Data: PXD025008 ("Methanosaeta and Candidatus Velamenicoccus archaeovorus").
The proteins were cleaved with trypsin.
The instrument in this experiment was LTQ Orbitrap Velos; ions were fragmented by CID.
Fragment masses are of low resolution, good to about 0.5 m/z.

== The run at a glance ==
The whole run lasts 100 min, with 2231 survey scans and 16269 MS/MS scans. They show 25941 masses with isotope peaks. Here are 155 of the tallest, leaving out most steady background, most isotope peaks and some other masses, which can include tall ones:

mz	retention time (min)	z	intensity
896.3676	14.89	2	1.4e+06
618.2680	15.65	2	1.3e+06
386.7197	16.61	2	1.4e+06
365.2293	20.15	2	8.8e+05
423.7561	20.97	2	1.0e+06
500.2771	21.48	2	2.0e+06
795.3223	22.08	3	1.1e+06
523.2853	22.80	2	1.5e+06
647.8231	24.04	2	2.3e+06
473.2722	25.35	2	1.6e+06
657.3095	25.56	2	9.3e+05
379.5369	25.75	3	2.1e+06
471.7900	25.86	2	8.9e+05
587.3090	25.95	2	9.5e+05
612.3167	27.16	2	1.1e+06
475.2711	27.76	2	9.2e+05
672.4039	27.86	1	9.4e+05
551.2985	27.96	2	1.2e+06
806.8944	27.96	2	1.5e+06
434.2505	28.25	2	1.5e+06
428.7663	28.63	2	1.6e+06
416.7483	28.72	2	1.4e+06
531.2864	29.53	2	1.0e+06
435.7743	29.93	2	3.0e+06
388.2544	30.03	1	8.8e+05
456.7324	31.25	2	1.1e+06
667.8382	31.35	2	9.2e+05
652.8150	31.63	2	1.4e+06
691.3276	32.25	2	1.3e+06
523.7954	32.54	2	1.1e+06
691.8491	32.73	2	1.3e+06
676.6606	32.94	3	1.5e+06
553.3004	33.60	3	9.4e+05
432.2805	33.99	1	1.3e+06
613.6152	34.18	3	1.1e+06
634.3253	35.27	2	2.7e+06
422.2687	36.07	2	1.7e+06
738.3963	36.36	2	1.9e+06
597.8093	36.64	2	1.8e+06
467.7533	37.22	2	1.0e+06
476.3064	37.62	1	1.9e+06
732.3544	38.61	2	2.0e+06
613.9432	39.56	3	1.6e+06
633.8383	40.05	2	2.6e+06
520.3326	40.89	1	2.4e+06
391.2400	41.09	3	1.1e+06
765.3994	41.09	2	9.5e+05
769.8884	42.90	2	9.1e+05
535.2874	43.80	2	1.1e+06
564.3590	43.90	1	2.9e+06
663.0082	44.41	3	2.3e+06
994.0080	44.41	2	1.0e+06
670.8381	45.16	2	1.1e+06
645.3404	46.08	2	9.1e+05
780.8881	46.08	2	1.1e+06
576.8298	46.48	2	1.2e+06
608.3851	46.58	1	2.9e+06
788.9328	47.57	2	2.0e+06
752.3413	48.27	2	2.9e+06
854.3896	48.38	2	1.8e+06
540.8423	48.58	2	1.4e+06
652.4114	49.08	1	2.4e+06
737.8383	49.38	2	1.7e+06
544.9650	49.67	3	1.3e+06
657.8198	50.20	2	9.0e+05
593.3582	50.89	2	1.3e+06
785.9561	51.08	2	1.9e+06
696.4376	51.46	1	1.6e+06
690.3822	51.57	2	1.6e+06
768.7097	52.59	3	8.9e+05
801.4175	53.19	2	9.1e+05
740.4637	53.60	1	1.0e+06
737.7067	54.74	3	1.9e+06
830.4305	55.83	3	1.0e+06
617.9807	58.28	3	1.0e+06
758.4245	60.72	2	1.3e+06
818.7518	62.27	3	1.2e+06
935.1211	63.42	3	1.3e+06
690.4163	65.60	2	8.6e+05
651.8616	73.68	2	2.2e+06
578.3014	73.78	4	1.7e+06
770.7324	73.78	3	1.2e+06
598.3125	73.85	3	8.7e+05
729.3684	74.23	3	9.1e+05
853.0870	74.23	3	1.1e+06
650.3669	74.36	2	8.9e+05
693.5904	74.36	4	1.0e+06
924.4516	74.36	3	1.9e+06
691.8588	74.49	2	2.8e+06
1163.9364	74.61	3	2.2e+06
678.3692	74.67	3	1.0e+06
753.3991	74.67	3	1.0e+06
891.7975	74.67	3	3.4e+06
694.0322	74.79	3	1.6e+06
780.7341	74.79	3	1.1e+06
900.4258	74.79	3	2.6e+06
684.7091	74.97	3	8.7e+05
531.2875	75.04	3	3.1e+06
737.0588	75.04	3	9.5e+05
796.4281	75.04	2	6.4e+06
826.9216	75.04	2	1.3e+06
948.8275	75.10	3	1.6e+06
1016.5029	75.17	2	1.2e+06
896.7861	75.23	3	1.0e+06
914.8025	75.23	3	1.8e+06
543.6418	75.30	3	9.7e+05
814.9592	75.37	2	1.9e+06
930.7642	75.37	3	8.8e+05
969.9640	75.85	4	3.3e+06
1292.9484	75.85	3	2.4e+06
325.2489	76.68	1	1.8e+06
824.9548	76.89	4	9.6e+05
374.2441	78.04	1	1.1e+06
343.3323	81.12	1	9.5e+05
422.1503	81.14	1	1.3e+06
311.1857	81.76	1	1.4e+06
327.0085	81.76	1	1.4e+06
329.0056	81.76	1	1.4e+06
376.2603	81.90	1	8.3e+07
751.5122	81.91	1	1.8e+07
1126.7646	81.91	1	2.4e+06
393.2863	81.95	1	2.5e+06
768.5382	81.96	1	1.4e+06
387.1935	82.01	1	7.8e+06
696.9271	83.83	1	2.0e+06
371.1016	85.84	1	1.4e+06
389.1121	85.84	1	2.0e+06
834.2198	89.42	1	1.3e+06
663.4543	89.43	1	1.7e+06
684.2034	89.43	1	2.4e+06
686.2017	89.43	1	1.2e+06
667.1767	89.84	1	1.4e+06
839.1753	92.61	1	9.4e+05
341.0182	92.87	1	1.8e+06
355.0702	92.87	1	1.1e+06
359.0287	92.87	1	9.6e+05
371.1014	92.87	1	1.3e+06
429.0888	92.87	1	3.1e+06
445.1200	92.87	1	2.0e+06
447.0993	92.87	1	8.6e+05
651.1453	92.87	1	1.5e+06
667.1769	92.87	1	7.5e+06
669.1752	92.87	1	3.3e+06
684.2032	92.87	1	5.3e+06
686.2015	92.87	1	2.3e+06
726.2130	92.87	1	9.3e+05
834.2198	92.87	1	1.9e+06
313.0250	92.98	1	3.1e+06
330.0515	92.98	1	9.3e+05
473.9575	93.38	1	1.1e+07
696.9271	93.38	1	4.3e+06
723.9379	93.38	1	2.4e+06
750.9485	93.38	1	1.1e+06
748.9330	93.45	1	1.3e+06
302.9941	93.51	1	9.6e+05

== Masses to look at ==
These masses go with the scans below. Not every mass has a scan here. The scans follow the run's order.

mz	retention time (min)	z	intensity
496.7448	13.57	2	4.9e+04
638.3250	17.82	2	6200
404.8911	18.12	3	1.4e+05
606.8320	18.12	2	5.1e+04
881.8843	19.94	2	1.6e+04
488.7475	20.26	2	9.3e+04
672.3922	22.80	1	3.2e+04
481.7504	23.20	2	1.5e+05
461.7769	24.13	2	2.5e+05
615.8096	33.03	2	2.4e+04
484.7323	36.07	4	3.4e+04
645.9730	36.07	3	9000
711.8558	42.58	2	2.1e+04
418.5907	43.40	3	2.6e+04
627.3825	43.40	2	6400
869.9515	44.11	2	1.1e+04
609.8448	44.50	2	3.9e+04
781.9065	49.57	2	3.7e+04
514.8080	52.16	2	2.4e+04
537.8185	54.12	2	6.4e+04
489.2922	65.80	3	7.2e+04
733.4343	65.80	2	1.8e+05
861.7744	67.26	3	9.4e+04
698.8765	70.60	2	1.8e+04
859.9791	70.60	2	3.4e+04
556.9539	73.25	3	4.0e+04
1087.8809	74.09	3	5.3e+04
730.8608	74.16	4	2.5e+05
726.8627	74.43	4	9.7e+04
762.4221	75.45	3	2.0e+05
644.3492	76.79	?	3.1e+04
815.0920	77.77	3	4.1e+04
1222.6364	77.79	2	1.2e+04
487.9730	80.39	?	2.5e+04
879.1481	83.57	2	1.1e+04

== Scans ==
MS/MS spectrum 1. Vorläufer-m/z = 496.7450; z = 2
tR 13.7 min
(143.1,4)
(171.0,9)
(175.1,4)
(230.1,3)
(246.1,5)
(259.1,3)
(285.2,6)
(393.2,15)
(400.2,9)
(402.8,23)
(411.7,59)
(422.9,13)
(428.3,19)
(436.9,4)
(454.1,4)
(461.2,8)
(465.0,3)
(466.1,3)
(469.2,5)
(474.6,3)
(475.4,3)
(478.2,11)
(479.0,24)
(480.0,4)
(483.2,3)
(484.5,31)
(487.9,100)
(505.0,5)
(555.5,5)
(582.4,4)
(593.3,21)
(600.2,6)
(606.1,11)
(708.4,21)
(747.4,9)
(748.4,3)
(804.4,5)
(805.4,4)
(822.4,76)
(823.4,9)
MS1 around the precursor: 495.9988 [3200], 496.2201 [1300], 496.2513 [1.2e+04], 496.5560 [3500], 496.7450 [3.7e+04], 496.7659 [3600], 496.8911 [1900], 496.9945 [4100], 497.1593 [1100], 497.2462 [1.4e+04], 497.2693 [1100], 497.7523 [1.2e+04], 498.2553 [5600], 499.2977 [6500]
Peak labels:
175.1  y1 +R
246.1  y2 +A
393.2  y3 +M[Oxidation]
593.3  y5 +TV
708.4  y6 +D
822.4  y7 +N
411.7  y7(2+)
461.2  y8(2+) +V
171.0  b2 +AV
285.2  b3 +N
400.2  b4 +D
600.2  b6 +TV
747.4  b7 +M[Oxidation]
804.4  y7-H2O
402.8  y7-H2O(2+)
483.2  b5-H2O
582.4  b6-H2O
143.1  a2
487.9  precursor-H2O(2+)
748.4  b7 isotope
823.4  y7 isotope
Peptide matches:
1. AVNDTVM[Oxidation]AR, 0.99

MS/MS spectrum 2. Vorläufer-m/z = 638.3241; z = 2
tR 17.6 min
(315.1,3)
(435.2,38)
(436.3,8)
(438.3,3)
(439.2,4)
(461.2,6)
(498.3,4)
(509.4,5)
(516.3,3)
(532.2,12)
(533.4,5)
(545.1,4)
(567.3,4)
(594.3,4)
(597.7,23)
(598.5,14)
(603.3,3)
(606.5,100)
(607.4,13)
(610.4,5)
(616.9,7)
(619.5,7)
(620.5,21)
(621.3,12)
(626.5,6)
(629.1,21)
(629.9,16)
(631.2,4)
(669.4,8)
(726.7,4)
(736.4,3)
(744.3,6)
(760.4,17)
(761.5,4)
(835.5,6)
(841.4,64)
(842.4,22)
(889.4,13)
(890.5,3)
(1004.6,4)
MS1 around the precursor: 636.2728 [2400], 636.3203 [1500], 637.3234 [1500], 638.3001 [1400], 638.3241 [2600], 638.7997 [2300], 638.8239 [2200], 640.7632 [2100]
Peak labels:
435.2  y3 +YPR
736.4  y6 +EGD
835.5  y7 +V
669.4  b6
841.4  b8 +GD
1004.6  b9 +Y
532.2  y4-H2O
629.1  precursor-H2O(2+)
436.3  y3 isotope
533.4  y4-H2O isotope
842.4  b8 isotope
Peptide matches:
1. AVNRVEGDYPR, 0.99

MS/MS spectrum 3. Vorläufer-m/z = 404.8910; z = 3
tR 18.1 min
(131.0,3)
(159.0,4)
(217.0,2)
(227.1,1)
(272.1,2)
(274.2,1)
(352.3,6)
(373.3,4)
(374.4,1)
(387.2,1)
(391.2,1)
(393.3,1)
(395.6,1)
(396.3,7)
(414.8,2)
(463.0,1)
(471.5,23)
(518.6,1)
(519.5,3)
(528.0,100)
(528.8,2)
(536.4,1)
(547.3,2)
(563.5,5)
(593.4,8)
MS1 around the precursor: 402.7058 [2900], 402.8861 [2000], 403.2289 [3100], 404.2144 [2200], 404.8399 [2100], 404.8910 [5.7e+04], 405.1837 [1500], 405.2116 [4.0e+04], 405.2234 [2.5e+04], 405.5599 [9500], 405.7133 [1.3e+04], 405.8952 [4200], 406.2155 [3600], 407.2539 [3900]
Peak labels:
414.8  y7(2+)
471.5  y8(2+) +L
528.0  y9(2+) +I
352.3  y9(3+)
563.5  y10(2+) +A
159.0  b2 +SA
131.0  a2
Peptide matches:
1. SAILNHETTVK, 0.90

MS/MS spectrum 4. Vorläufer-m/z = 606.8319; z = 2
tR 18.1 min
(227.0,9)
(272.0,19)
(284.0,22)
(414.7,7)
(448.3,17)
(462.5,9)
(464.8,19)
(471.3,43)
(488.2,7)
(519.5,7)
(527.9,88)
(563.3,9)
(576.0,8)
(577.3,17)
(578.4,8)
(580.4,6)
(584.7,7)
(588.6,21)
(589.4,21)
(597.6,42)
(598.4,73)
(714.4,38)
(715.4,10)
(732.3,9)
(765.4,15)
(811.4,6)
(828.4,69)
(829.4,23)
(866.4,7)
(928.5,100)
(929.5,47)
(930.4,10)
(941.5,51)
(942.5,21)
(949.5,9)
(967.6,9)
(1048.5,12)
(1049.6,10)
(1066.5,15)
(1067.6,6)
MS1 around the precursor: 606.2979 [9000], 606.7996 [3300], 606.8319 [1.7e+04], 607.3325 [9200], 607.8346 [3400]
Same neutral mass as scan 3, in a different charge state and at about the same time. The peaks in common include that scan's y7(2+), y8(2+), y9(2+) and y10(2+).
Peak labels:
448.3  y4
577.3  y5 +E
714.4  y6 +H
828.4  y7 +N
414.7  y7(2+)
941.5  y8 +L
471.3  y8(2+)
527.9  y9(2+) +I
563.3  y10(2+) +A
272.0  b3 +SAI
765.4  b7
866.4  b8 +T
967.6  b9 +T
1066.5  b10 +V
811.4  y7-NH3
949.5  b9-H2O
1048.5  b10-H2O
597.6  precursor-H2O(2+)
578.4  y5 isotope
715.4  y6 isotope
829.4  y7 isotope
942.5  y8 isotope
1049.6  b10-H2O isotope
1067.6  b10 isotope
Peptide matches:
1. SAILNHETTVK, 0.99

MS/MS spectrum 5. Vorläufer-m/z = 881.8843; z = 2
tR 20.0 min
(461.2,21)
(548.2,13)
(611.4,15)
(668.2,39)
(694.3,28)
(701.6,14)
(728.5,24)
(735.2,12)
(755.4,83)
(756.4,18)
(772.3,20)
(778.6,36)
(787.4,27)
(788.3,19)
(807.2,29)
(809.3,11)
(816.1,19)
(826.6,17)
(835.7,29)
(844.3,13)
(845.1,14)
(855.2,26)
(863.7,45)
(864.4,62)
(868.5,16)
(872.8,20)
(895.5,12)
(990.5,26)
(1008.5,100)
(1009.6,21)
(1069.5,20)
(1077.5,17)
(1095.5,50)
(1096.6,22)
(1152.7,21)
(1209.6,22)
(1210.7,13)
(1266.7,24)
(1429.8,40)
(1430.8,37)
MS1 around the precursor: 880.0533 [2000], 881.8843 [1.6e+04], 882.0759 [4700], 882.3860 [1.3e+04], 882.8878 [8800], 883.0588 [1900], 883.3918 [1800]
Peak labels:
611.4  y8
668.2  y9 +G
755.4  y10 +S
868.5  y11 +I
1069.5  y14 +GGS
728.5  y19(2+)
694.3  b8
895.5  b11 +GGS
1008.5  b12 +I
1095.5  b13 +S
1152.7  b14 +G
1209.6  b15 +G
1266.7  b16 +G
1429.8  b17 +Y
787.4  b19(2+) +GS
816.1  b20(2+) +G
461.2  b6-H2O
548.2  b7-H2O
990.5  b12-H2O
1077.5  b13-H2O
872.8  precursor-H2O(2+)
756.4  y10 isotope
1009.6  b12 isotope
1096.6  b13 isotope
1210.7  b15 isotope
1430.8  b17 isotope
Peptide matches:
1. YGSGGGSKGGSISGGGYGSGGG, 0.99

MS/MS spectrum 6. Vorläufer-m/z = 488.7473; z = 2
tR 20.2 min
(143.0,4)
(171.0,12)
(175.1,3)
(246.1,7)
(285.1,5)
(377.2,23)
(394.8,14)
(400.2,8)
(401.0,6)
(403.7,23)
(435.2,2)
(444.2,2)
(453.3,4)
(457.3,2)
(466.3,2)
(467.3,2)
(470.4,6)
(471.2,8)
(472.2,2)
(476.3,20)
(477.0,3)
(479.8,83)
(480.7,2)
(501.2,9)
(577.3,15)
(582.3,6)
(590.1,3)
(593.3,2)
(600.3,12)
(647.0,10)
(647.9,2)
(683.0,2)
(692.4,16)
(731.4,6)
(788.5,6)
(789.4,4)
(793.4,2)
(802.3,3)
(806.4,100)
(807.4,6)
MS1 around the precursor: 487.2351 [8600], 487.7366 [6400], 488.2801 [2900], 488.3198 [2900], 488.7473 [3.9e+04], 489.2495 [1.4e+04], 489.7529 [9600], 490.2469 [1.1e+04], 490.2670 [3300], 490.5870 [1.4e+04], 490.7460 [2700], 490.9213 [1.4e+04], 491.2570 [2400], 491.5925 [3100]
Compared with scan 1, this peptide measures about 16.00 Da lighter. Shared peaks include scan 1's b2, b3, b4, b6, y1 and y2. Moved by the same mass: scan 1's b7 to 731.4, y3 to 377.2, y5 to 577.3, y6 to 692.4, y7 to 806.4.
Peak labels:
175.1  y1 +R
246.1  y2 +A
377.2  y3 +M
476.3  y4 +V
577.3  y5 +T
692.4  y6 +D
806.4  y7 +N
403.7  y7(2+)
453.3  y8(2+) +V
171.0  b2 +AV
285.1  b3 +N
400.2  b4 +D
501.2  b5 +T
600.3  b6 +V
731.4  b7 +M
802.3  b8 +A
788.5  y7-H2O
394.8  y7-H2O(2+)
444.2  y8-H2O(2+)
582.3  b6-H2O
143.0  a2
479.8  precursor-H2O(2+)
807.4  y7 isotope
Peptide matches:
1. AVNDTVMAR, 0.99

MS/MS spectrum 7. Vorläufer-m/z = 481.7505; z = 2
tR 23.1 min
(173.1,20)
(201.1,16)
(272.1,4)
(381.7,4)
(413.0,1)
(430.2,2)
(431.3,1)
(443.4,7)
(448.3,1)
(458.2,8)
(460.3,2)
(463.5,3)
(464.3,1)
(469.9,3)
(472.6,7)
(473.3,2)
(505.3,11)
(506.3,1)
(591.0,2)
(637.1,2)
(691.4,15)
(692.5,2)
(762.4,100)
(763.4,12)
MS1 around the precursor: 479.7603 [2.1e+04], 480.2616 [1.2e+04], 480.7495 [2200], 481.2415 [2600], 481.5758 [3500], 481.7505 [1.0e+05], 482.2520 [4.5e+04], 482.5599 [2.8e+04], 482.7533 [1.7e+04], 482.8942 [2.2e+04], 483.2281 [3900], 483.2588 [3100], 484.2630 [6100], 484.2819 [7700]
Peak labels:
505.3  y5
691.4  y6 +W
762.4  y7 +A
381.7  y7(2+)
201.1  b2 +TV
272.1  b3 +A
458.2  b4 +W
173.1  a2
506.3  y5 isotope
692.5  y6 isotope
763.4  y7 isotope
Peptide matches:
1. TVAWGATEK, 0.99

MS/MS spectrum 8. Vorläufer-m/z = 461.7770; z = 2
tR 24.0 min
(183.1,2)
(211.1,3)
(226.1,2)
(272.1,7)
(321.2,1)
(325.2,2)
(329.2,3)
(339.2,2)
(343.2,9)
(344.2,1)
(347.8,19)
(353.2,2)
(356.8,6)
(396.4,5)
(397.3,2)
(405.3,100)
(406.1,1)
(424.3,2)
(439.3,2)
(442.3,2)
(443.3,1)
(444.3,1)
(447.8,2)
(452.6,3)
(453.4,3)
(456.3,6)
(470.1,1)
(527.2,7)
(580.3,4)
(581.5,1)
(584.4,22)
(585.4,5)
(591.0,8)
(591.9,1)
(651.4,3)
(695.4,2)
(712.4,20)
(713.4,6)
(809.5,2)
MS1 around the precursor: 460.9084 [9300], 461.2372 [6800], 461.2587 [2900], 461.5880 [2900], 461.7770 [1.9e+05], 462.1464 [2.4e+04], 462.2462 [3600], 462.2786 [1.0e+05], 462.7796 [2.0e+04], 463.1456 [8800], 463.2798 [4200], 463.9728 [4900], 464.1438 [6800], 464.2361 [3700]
Peak labels:
272.1  y2 +PR
343.2  y3 +A
456.3  y4 +L
527.2  y5 +A
584.4  y6 +G
712.4  y7 +Q
356.8  y7(2+)
405.3  y8(2+) +P
211.1  b2 +LP
339.2  b3 +Q
580.3  b6 +GAL
651.4  b7 +A
695.4  y7-NH3
347.8  y7-H2O(2+)
183.1  a2
581.5  b6 isotope
585.4  y6 isotope
713.4  y7 isotope
Peptide matches:
1. LPQGALAPR, 0.99

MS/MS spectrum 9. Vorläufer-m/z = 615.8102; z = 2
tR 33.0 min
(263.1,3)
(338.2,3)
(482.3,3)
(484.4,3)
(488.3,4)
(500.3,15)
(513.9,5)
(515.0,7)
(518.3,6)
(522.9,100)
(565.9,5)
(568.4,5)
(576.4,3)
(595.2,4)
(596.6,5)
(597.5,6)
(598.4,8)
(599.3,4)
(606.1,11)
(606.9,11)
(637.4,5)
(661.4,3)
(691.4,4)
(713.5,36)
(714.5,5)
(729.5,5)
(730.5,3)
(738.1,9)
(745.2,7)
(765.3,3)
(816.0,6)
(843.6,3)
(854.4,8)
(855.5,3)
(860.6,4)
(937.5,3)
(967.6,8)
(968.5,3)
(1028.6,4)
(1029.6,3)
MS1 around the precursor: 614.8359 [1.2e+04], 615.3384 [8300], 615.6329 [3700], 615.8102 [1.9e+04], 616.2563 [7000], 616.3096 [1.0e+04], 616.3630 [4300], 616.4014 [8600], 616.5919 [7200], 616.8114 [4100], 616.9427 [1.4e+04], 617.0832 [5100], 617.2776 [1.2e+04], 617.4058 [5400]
Peak labels:
713.5  y8
860.6  y9 +F
522.9  y11(2+) +PS
518.3  b5
500.3  b5-H2O
854.4  b9-NH3
967.6  b11-H2O
598.4  y7-H2O or b6-NH3
714.5  y8 isotope
855.5  b9-NH3 isotope
Peptide matches:
1. DAPSFPGQAGGVK, 0.90

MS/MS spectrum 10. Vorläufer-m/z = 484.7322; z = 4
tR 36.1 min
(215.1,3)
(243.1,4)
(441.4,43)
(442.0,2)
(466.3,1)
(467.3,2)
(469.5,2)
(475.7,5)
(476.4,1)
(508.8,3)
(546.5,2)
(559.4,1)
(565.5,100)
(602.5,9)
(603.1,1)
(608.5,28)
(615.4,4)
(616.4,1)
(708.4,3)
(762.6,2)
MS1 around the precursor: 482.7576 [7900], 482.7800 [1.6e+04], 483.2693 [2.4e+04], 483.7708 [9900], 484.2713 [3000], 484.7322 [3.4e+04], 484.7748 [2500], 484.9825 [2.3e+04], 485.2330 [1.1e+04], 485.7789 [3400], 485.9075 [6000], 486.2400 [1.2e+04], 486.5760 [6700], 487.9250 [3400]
Peak labels:
469.5  y8(2+)
441.4  y11(3+) +IRD
762.6  y13(2+) +SD
508.8  y13(3+)
243.1  b2 +IE
615.4  b6
602.5  y16-H2O(3+)
215.1  a2
608.5  b11(2+) or y16(3+)
616.4  b6 isotope
Peptide matches:
1. IEGISDIRDESDKDGMR, 0.90

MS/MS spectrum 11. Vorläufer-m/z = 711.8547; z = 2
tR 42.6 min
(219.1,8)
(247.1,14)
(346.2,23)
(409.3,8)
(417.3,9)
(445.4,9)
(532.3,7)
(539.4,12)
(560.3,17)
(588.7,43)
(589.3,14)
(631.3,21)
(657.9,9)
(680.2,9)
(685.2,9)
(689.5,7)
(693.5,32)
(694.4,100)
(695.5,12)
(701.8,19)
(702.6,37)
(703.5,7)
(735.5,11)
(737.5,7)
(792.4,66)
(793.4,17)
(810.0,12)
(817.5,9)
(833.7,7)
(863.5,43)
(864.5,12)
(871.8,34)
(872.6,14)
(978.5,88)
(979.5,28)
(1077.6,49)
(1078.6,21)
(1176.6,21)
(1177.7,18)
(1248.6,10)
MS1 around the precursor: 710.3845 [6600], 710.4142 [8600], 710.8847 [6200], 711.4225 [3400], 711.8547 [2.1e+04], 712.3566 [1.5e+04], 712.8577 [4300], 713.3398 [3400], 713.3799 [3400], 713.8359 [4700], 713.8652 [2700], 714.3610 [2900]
Peak labels:
735.5  y6
792.4  y7 +G
863.5  y8 +A
978.5  y9 +D
1077.6  y10 +V
539.4  y10(2+)
1176.6  y11 +V
588.7  y11(2+)
247.1  b2 +FV
346.2  b3 +V
445.4  b4 +V
560.3  b5 +D
631.3  b6 +A
1248.6  b12
817.5  b8-H2O
219.1  a2
417.3  a4
532.3  a5
702.6  precursor-H2O(2+)
793.4  y7 isotope
864.5  y8 isotope
979.5  y9 isotope
1078.6  y10 isotope
1177.7  y11 isotope
Peptide matches:
1. FVVVDAGM[Oxidation]NDLAR, 0.99

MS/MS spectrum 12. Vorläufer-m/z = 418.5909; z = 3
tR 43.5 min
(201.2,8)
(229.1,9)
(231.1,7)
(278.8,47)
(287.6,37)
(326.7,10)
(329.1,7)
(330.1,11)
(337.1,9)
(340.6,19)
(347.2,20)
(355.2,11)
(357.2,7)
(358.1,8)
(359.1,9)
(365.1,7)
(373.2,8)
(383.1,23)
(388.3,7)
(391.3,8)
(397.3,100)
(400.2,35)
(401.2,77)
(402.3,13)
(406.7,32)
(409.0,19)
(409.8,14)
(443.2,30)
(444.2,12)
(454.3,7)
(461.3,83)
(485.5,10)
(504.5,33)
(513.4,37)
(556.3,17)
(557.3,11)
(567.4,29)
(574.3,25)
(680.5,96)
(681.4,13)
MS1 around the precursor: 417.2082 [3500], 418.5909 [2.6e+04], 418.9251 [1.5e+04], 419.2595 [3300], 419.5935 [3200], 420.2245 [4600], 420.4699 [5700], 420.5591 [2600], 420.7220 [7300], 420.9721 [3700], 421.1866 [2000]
Peak labels:
347.2  y3 +TAR
461.3  y4 +N
231.1  y4(2+)
574.3  y5 +L
287.6  y5(2+)
401.2  y7(2+) +LI
513.4  y9(2+) +KP
229.1  b2 +DL
357.2  b3 +K
567.4  b5 +PL
680.5  b6 +I
340.6  b6(2+)
397.3  b7(2+) +L
556.3  y5-H2O
388.3  b7-H2O(2+)
201.2  a2
681.4  b6 isotope
Peptide matches:
1. DLKPLILNTAR, 0.99

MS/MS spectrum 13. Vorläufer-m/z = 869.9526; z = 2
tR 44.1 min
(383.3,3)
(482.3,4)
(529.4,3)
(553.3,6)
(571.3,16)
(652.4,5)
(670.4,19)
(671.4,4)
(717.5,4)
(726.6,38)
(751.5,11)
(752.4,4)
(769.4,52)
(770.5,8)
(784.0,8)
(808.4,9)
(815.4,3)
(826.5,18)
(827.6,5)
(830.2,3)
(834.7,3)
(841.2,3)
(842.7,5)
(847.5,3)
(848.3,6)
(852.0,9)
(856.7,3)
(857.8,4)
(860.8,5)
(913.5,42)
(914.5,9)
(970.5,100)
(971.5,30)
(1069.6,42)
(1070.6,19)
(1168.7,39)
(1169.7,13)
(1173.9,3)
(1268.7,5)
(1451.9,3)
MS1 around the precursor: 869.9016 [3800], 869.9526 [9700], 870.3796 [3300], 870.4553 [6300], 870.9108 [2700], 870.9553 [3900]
Peak labels:
529.4  y5
913.5  y9
970.5  y10 +G
1069.6  y11 +V
1168.7  y12 +V
1451.9  y15 +PSV
726.6  y15(2+)
784.0  y16(2+) +D
571.3  b6
670.4  b7 +V
769.4  b8 +V
826.5  b9 +G
717.5  y15-H2O(2+)
553.3  b6-H2O
652.4  b7-H2O
751.5  b8-H2O
808.4  b9-H2O
671.4  b7 isotope
770.5  b8 isotope
827.6  b9 isotope
914.5  y9 isotope
971.5  y10 isotope
1070.6  y11 isotope
1169.7  y12 isotope
Peptide matches:
1. TADPSVVVGPGDDAAVIR, 0.90

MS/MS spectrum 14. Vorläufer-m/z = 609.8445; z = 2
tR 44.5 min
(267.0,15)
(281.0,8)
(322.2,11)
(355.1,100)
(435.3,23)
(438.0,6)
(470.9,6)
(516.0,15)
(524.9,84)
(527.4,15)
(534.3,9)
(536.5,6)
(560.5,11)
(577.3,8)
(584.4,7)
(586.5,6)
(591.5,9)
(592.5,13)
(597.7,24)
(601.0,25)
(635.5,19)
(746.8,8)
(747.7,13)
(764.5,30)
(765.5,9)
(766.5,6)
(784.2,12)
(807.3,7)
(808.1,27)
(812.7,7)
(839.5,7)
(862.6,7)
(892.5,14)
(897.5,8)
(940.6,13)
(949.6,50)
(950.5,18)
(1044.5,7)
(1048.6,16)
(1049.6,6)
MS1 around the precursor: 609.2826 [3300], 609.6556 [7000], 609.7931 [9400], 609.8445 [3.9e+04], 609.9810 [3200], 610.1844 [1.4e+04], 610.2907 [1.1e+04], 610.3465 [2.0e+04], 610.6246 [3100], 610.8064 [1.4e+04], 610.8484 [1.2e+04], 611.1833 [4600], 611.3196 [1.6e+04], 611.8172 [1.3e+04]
Peak labels:
322.2  y2 +FR
435.3  y3 +L
534.3  y4 +V
635.5  y5 +T
764.5  y6 +E
892.5  y7 +Q
949.6  y8 +G
1048.6  y9 +V
524.9  y9(2+)
560.5  y10(2+) +A
584.4  b6
897.5  b9 +TVL
1044.5  b10 +F
438.0  y7-H2O(2+)
516.0  y9-H2O(2+)
601.0  precursor-H2O(2+)
765.5  y6 isotope
950.5  y8 isotope
1049.6  y9 isotope
Peptide matches:
1. VAVGQETVLFR, 0.99

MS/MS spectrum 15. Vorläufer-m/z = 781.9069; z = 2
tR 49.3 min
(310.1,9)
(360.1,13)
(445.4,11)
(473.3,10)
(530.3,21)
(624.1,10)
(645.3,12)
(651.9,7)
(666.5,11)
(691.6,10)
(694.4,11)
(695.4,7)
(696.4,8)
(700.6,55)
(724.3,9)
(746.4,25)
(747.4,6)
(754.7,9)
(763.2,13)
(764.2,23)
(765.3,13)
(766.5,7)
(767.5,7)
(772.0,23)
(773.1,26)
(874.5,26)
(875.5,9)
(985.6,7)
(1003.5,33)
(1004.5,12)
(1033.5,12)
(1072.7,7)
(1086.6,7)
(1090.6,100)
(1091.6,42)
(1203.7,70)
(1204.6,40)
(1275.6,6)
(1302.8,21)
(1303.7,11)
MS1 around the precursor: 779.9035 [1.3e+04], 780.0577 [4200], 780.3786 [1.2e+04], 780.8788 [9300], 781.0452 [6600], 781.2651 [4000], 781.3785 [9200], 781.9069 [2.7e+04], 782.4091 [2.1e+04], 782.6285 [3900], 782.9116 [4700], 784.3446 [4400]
Peak labels:
530.3  y4
645.3  y5 +D
746.4  y6 +T
874.5  y7 +Q
1003.5  y8 +E
1090.6  y9 +S
1203.7  y10 +L
1302.8  y11 +V
651.9  y11(2+)
700.6  y12(2+) +P
360.1  b3 +YPV
473.3  b4 +L
1033.5  b9
1275.6  b11 +EI
985.6  y8-H2O
1072.7  y9-H2O
445.4  a4
773.1  precursor-H2O(2+)
747.4  y6 isotope
875.5  y7 isotope
1004.5  y8 isotope
1091.6  y9 isotope
1204.6  y10 isotope
1303.7  y11 isotope
Peptide matches:
1. YPVLSEQTDEIIR, 0.99

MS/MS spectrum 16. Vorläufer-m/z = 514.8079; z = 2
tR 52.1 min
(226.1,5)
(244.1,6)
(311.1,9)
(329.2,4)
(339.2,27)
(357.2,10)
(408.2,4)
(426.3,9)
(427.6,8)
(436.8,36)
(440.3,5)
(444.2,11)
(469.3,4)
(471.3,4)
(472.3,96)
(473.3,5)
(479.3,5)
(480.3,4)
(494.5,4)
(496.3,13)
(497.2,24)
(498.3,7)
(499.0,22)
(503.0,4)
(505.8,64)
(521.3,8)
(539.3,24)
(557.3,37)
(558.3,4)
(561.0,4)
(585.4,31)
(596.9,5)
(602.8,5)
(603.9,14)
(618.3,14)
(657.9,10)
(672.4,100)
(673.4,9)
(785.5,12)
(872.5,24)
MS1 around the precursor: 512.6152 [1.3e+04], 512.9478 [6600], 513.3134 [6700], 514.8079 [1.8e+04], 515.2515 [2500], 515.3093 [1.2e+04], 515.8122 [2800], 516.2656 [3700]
Peak labels:
472.3  y4
585.4  y5 +L
672.4  y6 +S
785.5  y7 +I
872.5  y8 +S
436.8  y8(2+)
244.1  b3 +GVS
357.2  b4 +I
444.2  b5 +S
557.3  b6 +L
226.1  b3-H2O
339.2  b4-H2O
426.3  b5-H2O
539.3  b6-H2O
329.2  a4
505.8  precursor-H2O(2+)
473.3  y4 isotope
558.3  b6 isotope
673.4  y6 isotope
Peptide matches:
1. GVSISLPSLR, 0.99

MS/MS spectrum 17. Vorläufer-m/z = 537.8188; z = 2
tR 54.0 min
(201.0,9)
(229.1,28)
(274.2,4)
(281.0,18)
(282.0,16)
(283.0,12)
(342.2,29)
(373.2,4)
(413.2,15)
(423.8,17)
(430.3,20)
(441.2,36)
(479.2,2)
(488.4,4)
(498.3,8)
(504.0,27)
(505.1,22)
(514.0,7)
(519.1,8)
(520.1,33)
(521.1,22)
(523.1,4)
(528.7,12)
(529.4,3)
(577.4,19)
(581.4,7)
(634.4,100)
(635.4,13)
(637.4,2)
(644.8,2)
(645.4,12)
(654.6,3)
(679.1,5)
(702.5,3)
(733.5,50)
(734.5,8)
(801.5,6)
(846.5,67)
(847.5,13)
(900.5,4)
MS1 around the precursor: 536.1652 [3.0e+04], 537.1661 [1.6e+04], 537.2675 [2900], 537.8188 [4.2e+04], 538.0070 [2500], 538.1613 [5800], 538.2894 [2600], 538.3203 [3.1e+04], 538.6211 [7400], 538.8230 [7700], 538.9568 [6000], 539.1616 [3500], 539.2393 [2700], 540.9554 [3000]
Peak labels:
274.2  y2 +VR
373.2  y3 +V
430.3  y4 +G
577.4  y5 +F
634.4  y6 +G
733.5  y7 +V
846.5  y8 +L
423.8  y8(2+)
488.4  y9(2+) +E
229.1  b2 +VE
342.2  b3 +L
441.2  b4 +V
498.3  b5 +G
645.4  b6 +F
702.5  b7 +G
801.5  b8 +V
900.5  b9 +V
201.0  a2
413.2  a4 or y4-NH3
528.7  precursor-H2O(2+)
635.4  y6 isotope
734.5  y7 isotope
847.5  y8 isotope
Peptide matches:
1. VELVGFGVVR, 0.99

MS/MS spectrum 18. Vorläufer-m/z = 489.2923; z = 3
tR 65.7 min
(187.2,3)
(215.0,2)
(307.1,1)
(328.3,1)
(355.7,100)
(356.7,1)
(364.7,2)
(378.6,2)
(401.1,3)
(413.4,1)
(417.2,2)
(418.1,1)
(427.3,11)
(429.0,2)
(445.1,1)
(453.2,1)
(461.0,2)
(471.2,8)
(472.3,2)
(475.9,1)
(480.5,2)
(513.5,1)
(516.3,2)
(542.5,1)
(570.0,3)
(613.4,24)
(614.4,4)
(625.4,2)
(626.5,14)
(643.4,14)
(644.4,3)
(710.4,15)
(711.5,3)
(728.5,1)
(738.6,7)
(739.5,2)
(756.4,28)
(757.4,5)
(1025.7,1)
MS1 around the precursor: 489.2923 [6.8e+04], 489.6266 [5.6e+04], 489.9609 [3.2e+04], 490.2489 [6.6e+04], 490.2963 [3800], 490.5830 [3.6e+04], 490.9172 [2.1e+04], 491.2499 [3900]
Peak labels:
417.2  y3 +LER
613.4  y5 +PV
710.4  y6 +P
355.7  y6(2+)
570.0  y10(2+)
626.5  y11(2+) +I
215.0  b2 +TL
328.3  b3 +I
643.4  b6 +ISD
756.4  b7 +I
427.3  b8(2+) +P
625.4  b6-H2O
187.2  a2
614.4  y5 isotope
644.4  b6 isotope
711.5  y6 isotope
757.4  b7 isotope
Peptide matches:
1. TLIISDIPPVLER, 0.99

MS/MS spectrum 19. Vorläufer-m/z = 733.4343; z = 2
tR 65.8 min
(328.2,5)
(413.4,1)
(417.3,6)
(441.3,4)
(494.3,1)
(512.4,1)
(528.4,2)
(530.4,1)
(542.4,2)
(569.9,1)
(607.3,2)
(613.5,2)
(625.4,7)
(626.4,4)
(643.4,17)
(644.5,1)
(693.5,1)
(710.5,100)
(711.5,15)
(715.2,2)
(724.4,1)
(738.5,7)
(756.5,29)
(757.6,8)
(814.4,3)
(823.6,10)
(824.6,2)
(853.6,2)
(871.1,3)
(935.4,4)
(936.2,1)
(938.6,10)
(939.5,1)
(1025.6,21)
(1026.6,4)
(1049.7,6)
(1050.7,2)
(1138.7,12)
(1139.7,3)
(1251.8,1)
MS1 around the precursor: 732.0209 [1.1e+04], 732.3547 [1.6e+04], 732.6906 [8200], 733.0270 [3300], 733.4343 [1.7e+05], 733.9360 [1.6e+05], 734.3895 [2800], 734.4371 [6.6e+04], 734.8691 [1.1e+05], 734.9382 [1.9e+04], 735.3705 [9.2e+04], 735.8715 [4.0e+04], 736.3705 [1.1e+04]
Same neutral mass as scan 18, in a different charge state and at about the same time. Shared peaks include scan 18's b3, b6, b7, y3, y5 and y6.
Peak labels:
417.3  y3 +LER
613.5  y5 +PV
710.5  y6 +P
823.6  y7 +I
938.6  y8 +D
1025.6  y9 +S
1138.7  y10 +I
328.2  b3 +TLI
441.3  b4 +I
528.4  b5 +S
643.4  b6 +D
756.5  b7 +I
853.6  b8 +P
1049.7  b10 +PV
625.4  b6-H2O
738.5  b7-H2O
644.5  b6 isotope
711.5  y6 isotope
757.6  b7 isotope
824.6  y7 isotope
939.5  y8 isotope
1026.6  y9 isotope
1050.7  b10 isotope
1139.7  y10 isotope
Peptide matches:
1. TLIISDIPPVLER, 0.99

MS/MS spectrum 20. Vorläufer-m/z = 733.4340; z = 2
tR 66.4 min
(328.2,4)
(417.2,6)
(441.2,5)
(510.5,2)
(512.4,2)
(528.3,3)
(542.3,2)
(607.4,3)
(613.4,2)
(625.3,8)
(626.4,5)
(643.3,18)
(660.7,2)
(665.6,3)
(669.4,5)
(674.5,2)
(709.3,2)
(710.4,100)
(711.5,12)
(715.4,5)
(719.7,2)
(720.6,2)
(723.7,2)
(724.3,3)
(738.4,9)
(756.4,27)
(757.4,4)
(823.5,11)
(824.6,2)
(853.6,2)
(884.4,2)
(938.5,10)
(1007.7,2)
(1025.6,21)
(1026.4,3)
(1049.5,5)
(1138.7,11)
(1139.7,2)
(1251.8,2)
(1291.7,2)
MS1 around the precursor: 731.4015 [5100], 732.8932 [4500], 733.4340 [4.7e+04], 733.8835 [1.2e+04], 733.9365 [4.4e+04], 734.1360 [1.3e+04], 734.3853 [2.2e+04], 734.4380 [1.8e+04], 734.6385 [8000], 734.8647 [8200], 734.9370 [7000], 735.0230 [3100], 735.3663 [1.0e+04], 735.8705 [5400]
Same precursor as scan 19. The peaks in common include that scan's b10, y3, y5, y6, y7, y8, y9 and y10.
Peak labels:
417.2  y3 +LER
613.4  y5 +PV
710.4  y6 +P
823.5  y7 +I
938.5  y8 +D
1025.6  y9 +S
1138.7  y10 +I
328.2  b3 +TLI
441.2  b4 +I
528.3  b5 +S
643.3  b6 +D
756.4  b7 +I
853.6  b8 +P
1049.5  b10 +PV
1291.7  b12 +LE
625.3  b6-H2O
738.4  b7-H2O
724.3  precursor-H2O(2+)
711.5  y6 isotope
757.4  b7 isotope
824.6  y7 isotope
1026.4  y9 isotope
1139.7  y10 isotope
Peptide matches:
1. TLIISDIPPVLER, 0.99

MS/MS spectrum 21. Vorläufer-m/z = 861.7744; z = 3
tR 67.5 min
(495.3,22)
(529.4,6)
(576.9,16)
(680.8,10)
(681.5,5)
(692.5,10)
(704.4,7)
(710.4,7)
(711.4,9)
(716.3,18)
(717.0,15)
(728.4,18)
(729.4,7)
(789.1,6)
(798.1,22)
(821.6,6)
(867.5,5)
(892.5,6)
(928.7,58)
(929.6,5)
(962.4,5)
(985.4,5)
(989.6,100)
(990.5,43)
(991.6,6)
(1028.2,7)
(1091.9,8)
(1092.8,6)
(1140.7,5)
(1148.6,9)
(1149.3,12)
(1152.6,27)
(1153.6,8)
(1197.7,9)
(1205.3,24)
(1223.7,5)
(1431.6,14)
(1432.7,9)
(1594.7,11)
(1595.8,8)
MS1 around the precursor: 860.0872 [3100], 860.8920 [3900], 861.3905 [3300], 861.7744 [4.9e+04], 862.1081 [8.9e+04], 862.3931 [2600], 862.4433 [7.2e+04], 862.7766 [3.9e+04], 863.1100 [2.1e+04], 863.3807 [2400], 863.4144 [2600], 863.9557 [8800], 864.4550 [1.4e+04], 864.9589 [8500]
Peak labels:
529.4  y5
692.5  y6 +Y
821.6  y7 +E
892.5  y8 +A
989.6  y9 +P
495.3  y9(2+)
1152.6  y10 +Y
576.9  y10(2+)
1223.7  y11 +A
928.7  y17(2+)
728.4  b8
1140.7  b12
1197.7  b13 +G
680.8  b14(2+) +Y
1431.6  b15 +A
716.3  b15(2+)
1594.7  b16 +Y
798.1  b16(2+)
1028.2  b20(2+)
1148.6  b23(2+) +GAL
1205.3  b24(2+) +I
710.4  b8-H2O
711.4  b8-NH3
789.1  b16-H2O(2+)
729.4  b8 isotope
990.5  y9 isotope
1153.6  y10 isotope
1432.7  b15 isotope
1595.8  b16 isotope
Peptide matches:
1. AGATTVNIPDTVGYAYPAEYGALIR, 0.99

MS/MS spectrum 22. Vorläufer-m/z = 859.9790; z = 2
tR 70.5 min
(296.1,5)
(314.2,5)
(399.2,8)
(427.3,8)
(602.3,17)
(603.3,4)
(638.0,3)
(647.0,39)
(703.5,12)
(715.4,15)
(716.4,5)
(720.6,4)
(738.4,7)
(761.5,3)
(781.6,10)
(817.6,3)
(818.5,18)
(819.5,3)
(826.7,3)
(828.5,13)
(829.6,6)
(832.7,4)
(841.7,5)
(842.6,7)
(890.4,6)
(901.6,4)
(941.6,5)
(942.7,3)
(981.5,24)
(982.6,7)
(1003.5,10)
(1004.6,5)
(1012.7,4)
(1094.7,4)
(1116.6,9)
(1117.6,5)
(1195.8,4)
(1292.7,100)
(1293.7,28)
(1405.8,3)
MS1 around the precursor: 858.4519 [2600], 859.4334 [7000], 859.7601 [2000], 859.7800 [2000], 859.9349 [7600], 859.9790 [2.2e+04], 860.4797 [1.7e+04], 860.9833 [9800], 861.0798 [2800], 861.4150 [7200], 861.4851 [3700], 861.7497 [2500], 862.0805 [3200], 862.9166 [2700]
Peak labels:
761.5  y6
818.5  y7 +G
981.5  y8 +Y
1094.7  y9 +L
1292.7  y11 +PT
647.0  y11(2+)
1405.8  y12 +I
703.5  y12(2+)
314.2  b3 +ISI
427.3  b4 +I
738.4  b7 +PTL
901.6  b8 +Y
638.0  y11-H2O(2+)
296.1  b3-H2O
720.6  b7-H2O
399.2  a4
819.5  y7 isotope
982.6  y8 isotope
1293.7  y11 isotope
Peptide matches:
1. ISIIPTLYGENMVIR, 0.99

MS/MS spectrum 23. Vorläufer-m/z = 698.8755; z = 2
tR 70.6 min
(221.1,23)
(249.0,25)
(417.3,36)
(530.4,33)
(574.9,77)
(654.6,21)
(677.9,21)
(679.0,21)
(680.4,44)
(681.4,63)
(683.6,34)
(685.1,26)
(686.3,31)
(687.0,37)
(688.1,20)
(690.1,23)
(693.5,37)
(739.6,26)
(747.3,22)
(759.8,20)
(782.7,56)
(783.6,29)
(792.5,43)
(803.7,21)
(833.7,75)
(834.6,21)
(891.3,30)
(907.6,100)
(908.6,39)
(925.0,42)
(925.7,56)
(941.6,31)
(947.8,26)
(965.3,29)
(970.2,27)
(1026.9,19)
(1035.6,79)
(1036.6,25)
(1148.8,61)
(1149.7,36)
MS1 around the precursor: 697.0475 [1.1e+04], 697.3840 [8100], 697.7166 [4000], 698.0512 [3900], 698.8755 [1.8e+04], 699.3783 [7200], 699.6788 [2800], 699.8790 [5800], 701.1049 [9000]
Peak labels:
417.3  y3 +LER
530.4  y4 +L
693.5  y5 +Y
792.5  y6 +V
907.6  y7 +D
1035.6  y8 +Q
1148.8  y9 +L
574.9  y9(2+)
221.1  a2
690.1  precursor-H2O(2+)
908.6  y7 isotope
1036.6  y8 isotope
1149.7  y9 isotope
Peptide matches:
1. TFLQDVYLLER, 0.99

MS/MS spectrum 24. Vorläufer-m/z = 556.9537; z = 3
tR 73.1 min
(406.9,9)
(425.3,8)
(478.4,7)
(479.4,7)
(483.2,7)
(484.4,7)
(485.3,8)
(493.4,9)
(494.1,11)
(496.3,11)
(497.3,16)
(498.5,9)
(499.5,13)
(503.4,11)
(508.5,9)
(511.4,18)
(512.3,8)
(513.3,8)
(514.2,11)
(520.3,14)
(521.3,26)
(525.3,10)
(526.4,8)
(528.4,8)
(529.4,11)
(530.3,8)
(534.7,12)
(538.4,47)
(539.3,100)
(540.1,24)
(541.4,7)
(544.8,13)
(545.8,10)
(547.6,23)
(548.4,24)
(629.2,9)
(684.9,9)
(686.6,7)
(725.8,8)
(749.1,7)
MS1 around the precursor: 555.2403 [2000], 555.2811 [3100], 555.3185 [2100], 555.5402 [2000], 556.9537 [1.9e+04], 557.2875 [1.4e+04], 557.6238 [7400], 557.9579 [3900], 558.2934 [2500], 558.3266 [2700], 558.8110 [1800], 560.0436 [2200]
Peak labels: none
Peptide matches: none found

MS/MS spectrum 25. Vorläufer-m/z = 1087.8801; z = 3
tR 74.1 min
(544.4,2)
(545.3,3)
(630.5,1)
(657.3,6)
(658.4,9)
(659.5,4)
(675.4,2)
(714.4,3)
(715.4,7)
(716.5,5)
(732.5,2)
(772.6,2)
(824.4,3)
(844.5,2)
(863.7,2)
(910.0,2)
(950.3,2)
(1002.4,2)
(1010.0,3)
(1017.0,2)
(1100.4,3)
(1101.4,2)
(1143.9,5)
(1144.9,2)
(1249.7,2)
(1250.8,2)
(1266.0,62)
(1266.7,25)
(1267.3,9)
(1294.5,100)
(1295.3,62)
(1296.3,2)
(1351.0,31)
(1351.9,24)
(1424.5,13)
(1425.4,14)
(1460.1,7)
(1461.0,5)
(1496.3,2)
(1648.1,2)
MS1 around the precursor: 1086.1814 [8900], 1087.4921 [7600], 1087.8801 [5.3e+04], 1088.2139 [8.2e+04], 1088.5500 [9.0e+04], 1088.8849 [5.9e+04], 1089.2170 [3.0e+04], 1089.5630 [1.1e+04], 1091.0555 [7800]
Peak labels:
1249.7  y13
824.4  y16(2+) +YYA
910.0  y18(2+) +GD
1002.4  y20(2+) +AL
1100.4  y22(2+) +PV
1143.9  y23(2+) +S
1266.0  y25(2+) +PF
1294.5  y26(2+) +G
1424.5  y28(2+) +FL
1460.1  y29(2+) +A
675.4  b7
657.3  b7-H2O
658.4  b7-NH3
714.4  b8-H2O
715.4  b8-NH3
1351.0  y27(2+) or b27(2+)
1250.8  y13 isotope
Peptide matches:
1. NTGAAFLGPFSPVALGDYYAGPSHVLPTAGSAR, 0.90

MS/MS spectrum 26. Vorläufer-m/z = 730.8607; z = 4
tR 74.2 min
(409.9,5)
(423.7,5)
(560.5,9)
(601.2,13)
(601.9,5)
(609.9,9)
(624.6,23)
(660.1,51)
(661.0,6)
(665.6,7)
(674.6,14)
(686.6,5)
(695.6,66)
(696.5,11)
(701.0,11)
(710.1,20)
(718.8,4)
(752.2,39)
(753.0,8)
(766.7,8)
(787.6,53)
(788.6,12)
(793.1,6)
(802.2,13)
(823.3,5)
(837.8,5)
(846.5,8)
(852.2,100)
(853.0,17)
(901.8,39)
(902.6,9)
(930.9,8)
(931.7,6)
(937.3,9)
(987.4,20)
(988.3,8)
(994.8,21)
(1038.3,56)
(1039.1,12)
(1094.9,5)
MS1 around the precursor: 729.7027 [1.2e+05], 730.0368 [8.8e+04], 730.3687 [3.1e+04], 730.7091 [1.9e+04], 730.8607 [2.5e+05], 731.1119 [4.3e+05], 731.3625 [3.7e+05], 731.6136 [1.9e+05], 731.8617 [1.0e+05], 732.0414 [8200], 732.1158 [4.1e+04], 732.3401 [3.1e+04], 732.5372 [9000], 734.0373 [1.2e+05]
Peak labels:
624.6  y11(2+)
660.1  y12(2+) +A
695.6  y13(2+) +A
752.2  y14(2+) +I
787.6  y15(2+) +A
852.2  y16(2+) +E
901.8  y17(2+) +V
937.3  y18(2+) +A
994.8  y19(2+) +D
1038.3  y20(2+) +S
1094.9  y21(2+) +L
846.5  b8
423.7  b8(2+)
560.5  b11(2+) +SDA
609.9  b12(2+) +V
674.6  b13(2+) +E
710.1  b14(2+) +A
766.7  b15(2+) +I
802.2  b16(2+) +A
837.8  b17(2+) +A
701.0  b14-H2O(2+)
793.1  b16-H2O(2+)
Peptide matches:
1. TKGEGM[Oxidation]ILSDAVEAIAAYDDGTIDLHAK, 0.90

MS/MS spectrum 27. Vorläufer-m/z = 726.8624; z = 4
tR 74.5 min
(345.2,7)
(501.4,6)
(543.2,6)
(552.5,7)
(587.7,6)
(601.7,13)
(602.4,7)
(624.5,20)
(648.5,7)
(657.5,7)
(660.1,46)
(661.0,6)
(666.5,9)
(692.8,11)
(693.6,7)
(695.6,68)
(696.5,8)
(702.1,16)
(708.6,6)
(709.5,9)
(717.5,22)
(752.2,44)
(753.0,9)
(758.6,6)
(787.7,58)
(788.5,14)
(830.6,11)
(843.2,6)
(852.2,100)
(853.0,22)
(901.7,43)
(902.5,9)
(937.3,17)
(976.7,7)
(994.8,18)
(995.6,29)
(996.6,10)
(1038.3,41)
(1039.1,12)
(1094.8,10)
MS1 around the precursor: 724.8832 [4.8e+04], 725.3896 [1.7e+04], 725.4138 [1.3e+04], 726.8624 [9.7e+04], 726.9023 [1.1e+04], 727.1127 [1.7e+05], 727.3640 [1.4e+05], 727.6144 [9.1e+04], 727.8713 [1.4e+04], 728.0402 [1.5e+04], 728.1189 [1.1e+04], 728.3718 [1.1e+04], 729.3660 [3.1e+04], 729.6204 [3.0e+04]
Against scan 26, this peptide measures about 15.99 Da lighter. Recurring here: scan 26's y14(2+), y15(2+), y16(2+), y17(2+), y18(2+), y19(2+), y20(2+) and y21(2+). Shifted by that mass, divided by the ion's charge: that scan's b11(2+) to 552.5, b13(2+) to 666.5, b14(2+) to 702.1, b15(2+) to 758.6.
Peak labels:
624.5  y11(2+)
660.1  y12(2+) +A
695.6  y13(2+) +A
752.2  y14(2+) +I
787.7  y15(2+) +A
852.2  y16(2+) +E
901.7  y17(2+) +V
937.3  y18(2+) +A
994.8  y19(2+) +D
1038.3  y20(2+) +S
1094.8  y21(2+) +L
717.5  b7
552.5  b11(2+)
666.5  b13(2+) +VE
702.1  b14(2+) +A
758.6  b15(2+) +I
601.7  y17(3+) or b12(2+)
692.8  b14-H2O(2+) or y20(3+)
830.6  b8 or y24(3+)
Peptide matches:
1. TKGEGMILSDAVEAIAAYDDGTIDLHAK, 0.90

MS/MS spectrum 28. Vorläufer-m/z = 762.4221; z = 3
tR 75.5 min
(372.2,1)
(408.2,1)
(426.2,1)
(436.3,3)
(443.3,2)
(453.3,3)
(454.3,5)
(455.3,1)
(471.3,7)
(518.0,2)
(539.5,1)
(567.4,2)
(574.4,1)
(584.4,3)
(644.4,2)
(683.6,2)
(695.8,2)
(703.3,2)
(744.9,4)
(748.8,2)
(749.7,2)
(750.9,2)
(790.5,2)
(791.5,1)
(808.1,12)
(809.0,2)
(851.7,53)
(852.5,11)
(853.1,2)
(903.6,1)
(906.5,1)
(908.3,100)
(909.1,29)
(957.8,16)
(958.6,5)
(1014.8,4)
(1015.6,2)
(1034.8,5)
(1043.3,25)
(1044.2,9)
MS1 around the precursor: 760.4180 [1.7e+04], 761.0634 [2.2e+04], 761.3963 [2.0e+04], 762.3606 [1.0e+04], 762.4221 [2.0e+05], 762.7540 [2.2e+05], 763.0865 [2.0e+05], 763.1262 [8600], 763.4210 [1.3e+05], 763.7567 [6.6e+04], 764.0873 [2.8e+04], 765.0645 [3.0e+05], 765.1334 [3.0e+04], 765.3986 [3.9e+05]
Peak labels:
644.4  y6
518.0  y9(2+) +KDF
808.1  y14(2+)
851.7  y15(2+) +S
908.3  y16(2+) +I
957.8  y17(2+) +V
1014.8  y18(2+) +N
1043.3  y19(2+) +G
471.3  b5
584.4  b6 +I
453.3  b5-H2O
567.4  b6-NH3
Peptide matches:
1. SLGNVISPQEIIKDFGADILR, 0.99

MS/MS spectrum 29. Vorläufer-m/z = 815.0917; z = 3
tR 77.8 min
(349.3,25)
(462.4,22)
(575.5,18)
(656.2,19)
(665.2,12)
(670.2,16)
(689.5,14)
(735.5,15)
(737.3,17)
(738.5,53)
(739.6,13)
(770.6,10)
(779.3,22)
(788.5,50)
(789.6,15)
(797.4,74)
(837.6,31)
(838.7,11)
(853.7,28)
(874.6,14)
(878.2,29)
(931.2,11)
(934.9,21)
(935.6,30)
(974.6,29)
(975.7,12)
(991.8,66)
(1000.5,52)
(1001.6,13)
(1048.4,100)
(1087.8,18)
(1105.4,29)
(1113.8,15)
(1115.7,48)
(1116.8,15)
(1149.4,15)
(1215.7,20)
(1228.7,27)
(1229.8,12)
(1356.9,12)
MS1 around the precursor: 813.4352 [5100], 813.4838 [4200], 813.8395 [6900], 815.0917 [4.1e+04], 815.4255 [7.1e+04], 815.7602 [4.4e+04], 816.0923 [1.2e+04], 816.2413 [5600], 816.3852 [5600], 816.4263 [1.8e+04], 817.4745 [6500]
Peak labels:
349.3  y3 +MAK
462.4  y4 +L
575.5  y5 +L
738.5  y6 +Y
837.6  y7 +V
1115.7  y9 +DY
1228.7  y10 +L
1356.9  y11 +Q
735.5  y12(2+) +L
878.2  y14(2+) +VW
935.6  y15(2+) +D
1105.4  y18(2+) +PIE
689.5  b6
788.5  b7 +V
974.6  b8 +W
1087.8  b9 +L
1215.7  b10 +Q
665.2  b11(2+) +L
853.7  b14(2+) +DYV
991.8  b16(2+) +YL
1048.4  b17(2+) +L
1113.8  b18(2+) +M
1149.4  b19(2+) +A
656.2  b11-H2O(2+)
739.6  y6 isotope
789.6  b7 isotope
838.7  y7 isotope
975.7  b8 isotope
1116.8  y9 isotope
1229.8  y10 isotope
Peptide matches:
1. FSPIEDVWLQLDYVYLLMAK, 0.99

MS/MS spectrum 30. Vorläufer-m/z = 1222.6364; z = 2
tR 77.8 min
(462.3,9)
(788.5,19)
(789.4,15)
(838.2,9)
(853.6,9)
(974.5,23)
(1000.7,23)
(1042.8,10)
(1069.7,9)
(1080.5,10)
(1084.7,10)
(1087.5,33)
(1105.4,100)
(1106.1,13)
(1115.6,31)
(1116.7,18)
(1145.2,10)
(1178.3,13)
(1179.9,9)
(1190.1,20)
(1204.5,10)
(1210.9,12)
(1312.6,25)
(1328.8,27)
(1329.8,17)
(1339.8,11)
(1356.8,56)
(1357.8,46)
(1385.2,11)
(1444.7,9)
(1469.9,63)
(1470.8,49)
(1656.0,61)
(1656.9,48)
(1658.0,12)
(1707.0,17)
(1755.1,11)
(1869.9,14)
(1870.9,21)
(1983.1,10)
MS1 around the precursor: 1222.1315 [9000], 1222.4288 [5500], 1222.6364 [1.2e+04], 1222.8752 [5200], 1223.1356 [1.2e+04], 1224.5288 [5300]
Peak labels:
462.3  y4
1000.7  y8
1115.6  y9 +D
1356.8  y11 +QL
1469.9  y12 +L
1656.0  y13 +W
1755.1  y14 +V
1869.9  y15 +D
1105.4  y18(2+) +PIE
788.5  b7
974.5  b8 +W
1087.5  b9 +L
1328.8  b11 +QL
1339.8  y11-NH3
1069.7  b9-H2O
1116.7  y9 isotope
1329.8  b11 isotope
1357.8  y11 isotope
1470.8  y12 isotope
1656.9  y13 isotope
Peptide matches:
1. FSPIEDVWLQLDYVYLLMAK at M+1, 0.50
2. FSPIEDVWLQ[Deamidated]LDYVYLLMAK, 0.40
A deamidated peptide is hard to tell from a heavier isotope of the unmodified one.

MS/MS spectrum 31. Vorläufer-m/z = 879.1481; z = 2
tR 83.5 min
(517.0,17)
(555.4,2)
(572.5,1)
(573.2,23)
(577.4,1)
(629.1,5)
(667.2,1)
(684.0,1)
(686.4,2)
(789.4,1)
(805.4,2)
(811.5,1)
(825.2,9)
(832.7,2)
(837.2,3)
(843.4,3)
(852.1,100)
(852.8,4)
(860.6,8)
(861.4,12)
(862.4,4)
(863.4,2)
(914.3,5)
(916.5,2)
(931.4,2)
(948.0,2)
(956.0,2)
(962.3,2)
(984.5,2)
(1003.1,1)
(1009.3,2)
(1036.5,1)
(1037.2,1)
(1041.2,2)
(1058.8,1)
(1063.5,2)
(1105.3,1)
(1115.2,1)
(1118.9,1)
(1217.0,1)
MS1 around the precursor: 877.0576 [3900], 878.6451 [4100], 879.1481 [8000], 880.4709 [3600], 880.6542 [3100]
Peak labels: none
Peptide matches: no reliable match

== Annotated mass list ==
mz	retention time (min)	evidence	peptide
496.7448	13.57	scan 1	AVNDTVM[Oxidation]AR
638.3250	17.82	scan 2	AVNRVEGDYPR
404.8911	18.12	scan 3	SAILNHETTVK
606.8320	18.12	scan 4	SAILNHETTVK
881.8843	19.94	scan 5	YGSGGGSKGGSISGGGYGSGGG
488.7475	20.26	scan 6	AVNDTVMAR
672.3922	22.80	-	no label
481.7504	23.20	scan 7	TVAWGATEK
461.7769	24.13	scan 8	LPQGALAPR
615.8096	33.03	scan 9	DAPSFPGQAGGVK
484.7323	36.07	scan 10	IEGISDIRDESDKDGMR
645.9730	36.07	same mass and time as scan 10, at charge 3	IEGISDIRDESDKDGMR
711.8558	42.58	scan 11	FVVVDAGM[Oxidation]NDLAR
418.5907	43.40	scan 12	DLKPLILNTAR
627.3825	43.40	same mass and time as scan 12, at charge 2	DLKPLILNTAR
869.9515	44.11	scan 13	TADPSVVVGPGDDAAVIR
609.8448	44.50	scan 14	VAVGQETVLFR
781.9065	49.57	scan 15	YPVLSEQTDEIIR
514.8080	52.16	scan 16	GVSISLPSLR
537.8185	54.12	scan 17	VELVGFGVVR
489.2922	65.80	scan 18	TLIISDIPPVLER
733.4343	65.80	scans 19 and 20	TLIISDIPPVLER
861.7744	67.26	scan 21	AGATTVNIPDTVGYAYPAEYGALIR
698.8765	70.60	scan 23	TFLQDVYLLER
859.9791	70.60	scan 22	ISIIPTLYGENMVIR
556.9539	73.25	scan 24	no label
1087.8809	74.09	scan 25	NTGAAFLGPFSPVALGDYYAGPSHVLPTAGSAR
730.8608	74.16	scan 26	TKGEGM[Oxidation]ILSDAVEAIAAYDDGTIDLHAK
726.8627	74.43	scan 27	TKGEGMILSDAVEAIAAYDDGTIDLHAK
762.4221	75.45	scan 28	SLGNVISPQEIIKDFGADILR
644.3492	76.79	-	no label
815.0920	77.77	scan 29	FSPIEDVWLQLDYVYLLMAK
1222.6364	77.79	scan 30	FSPIEDVWLQLDYVYLLMAK at M+1 (uncertain)
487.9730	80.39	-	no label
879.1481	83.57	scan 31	no label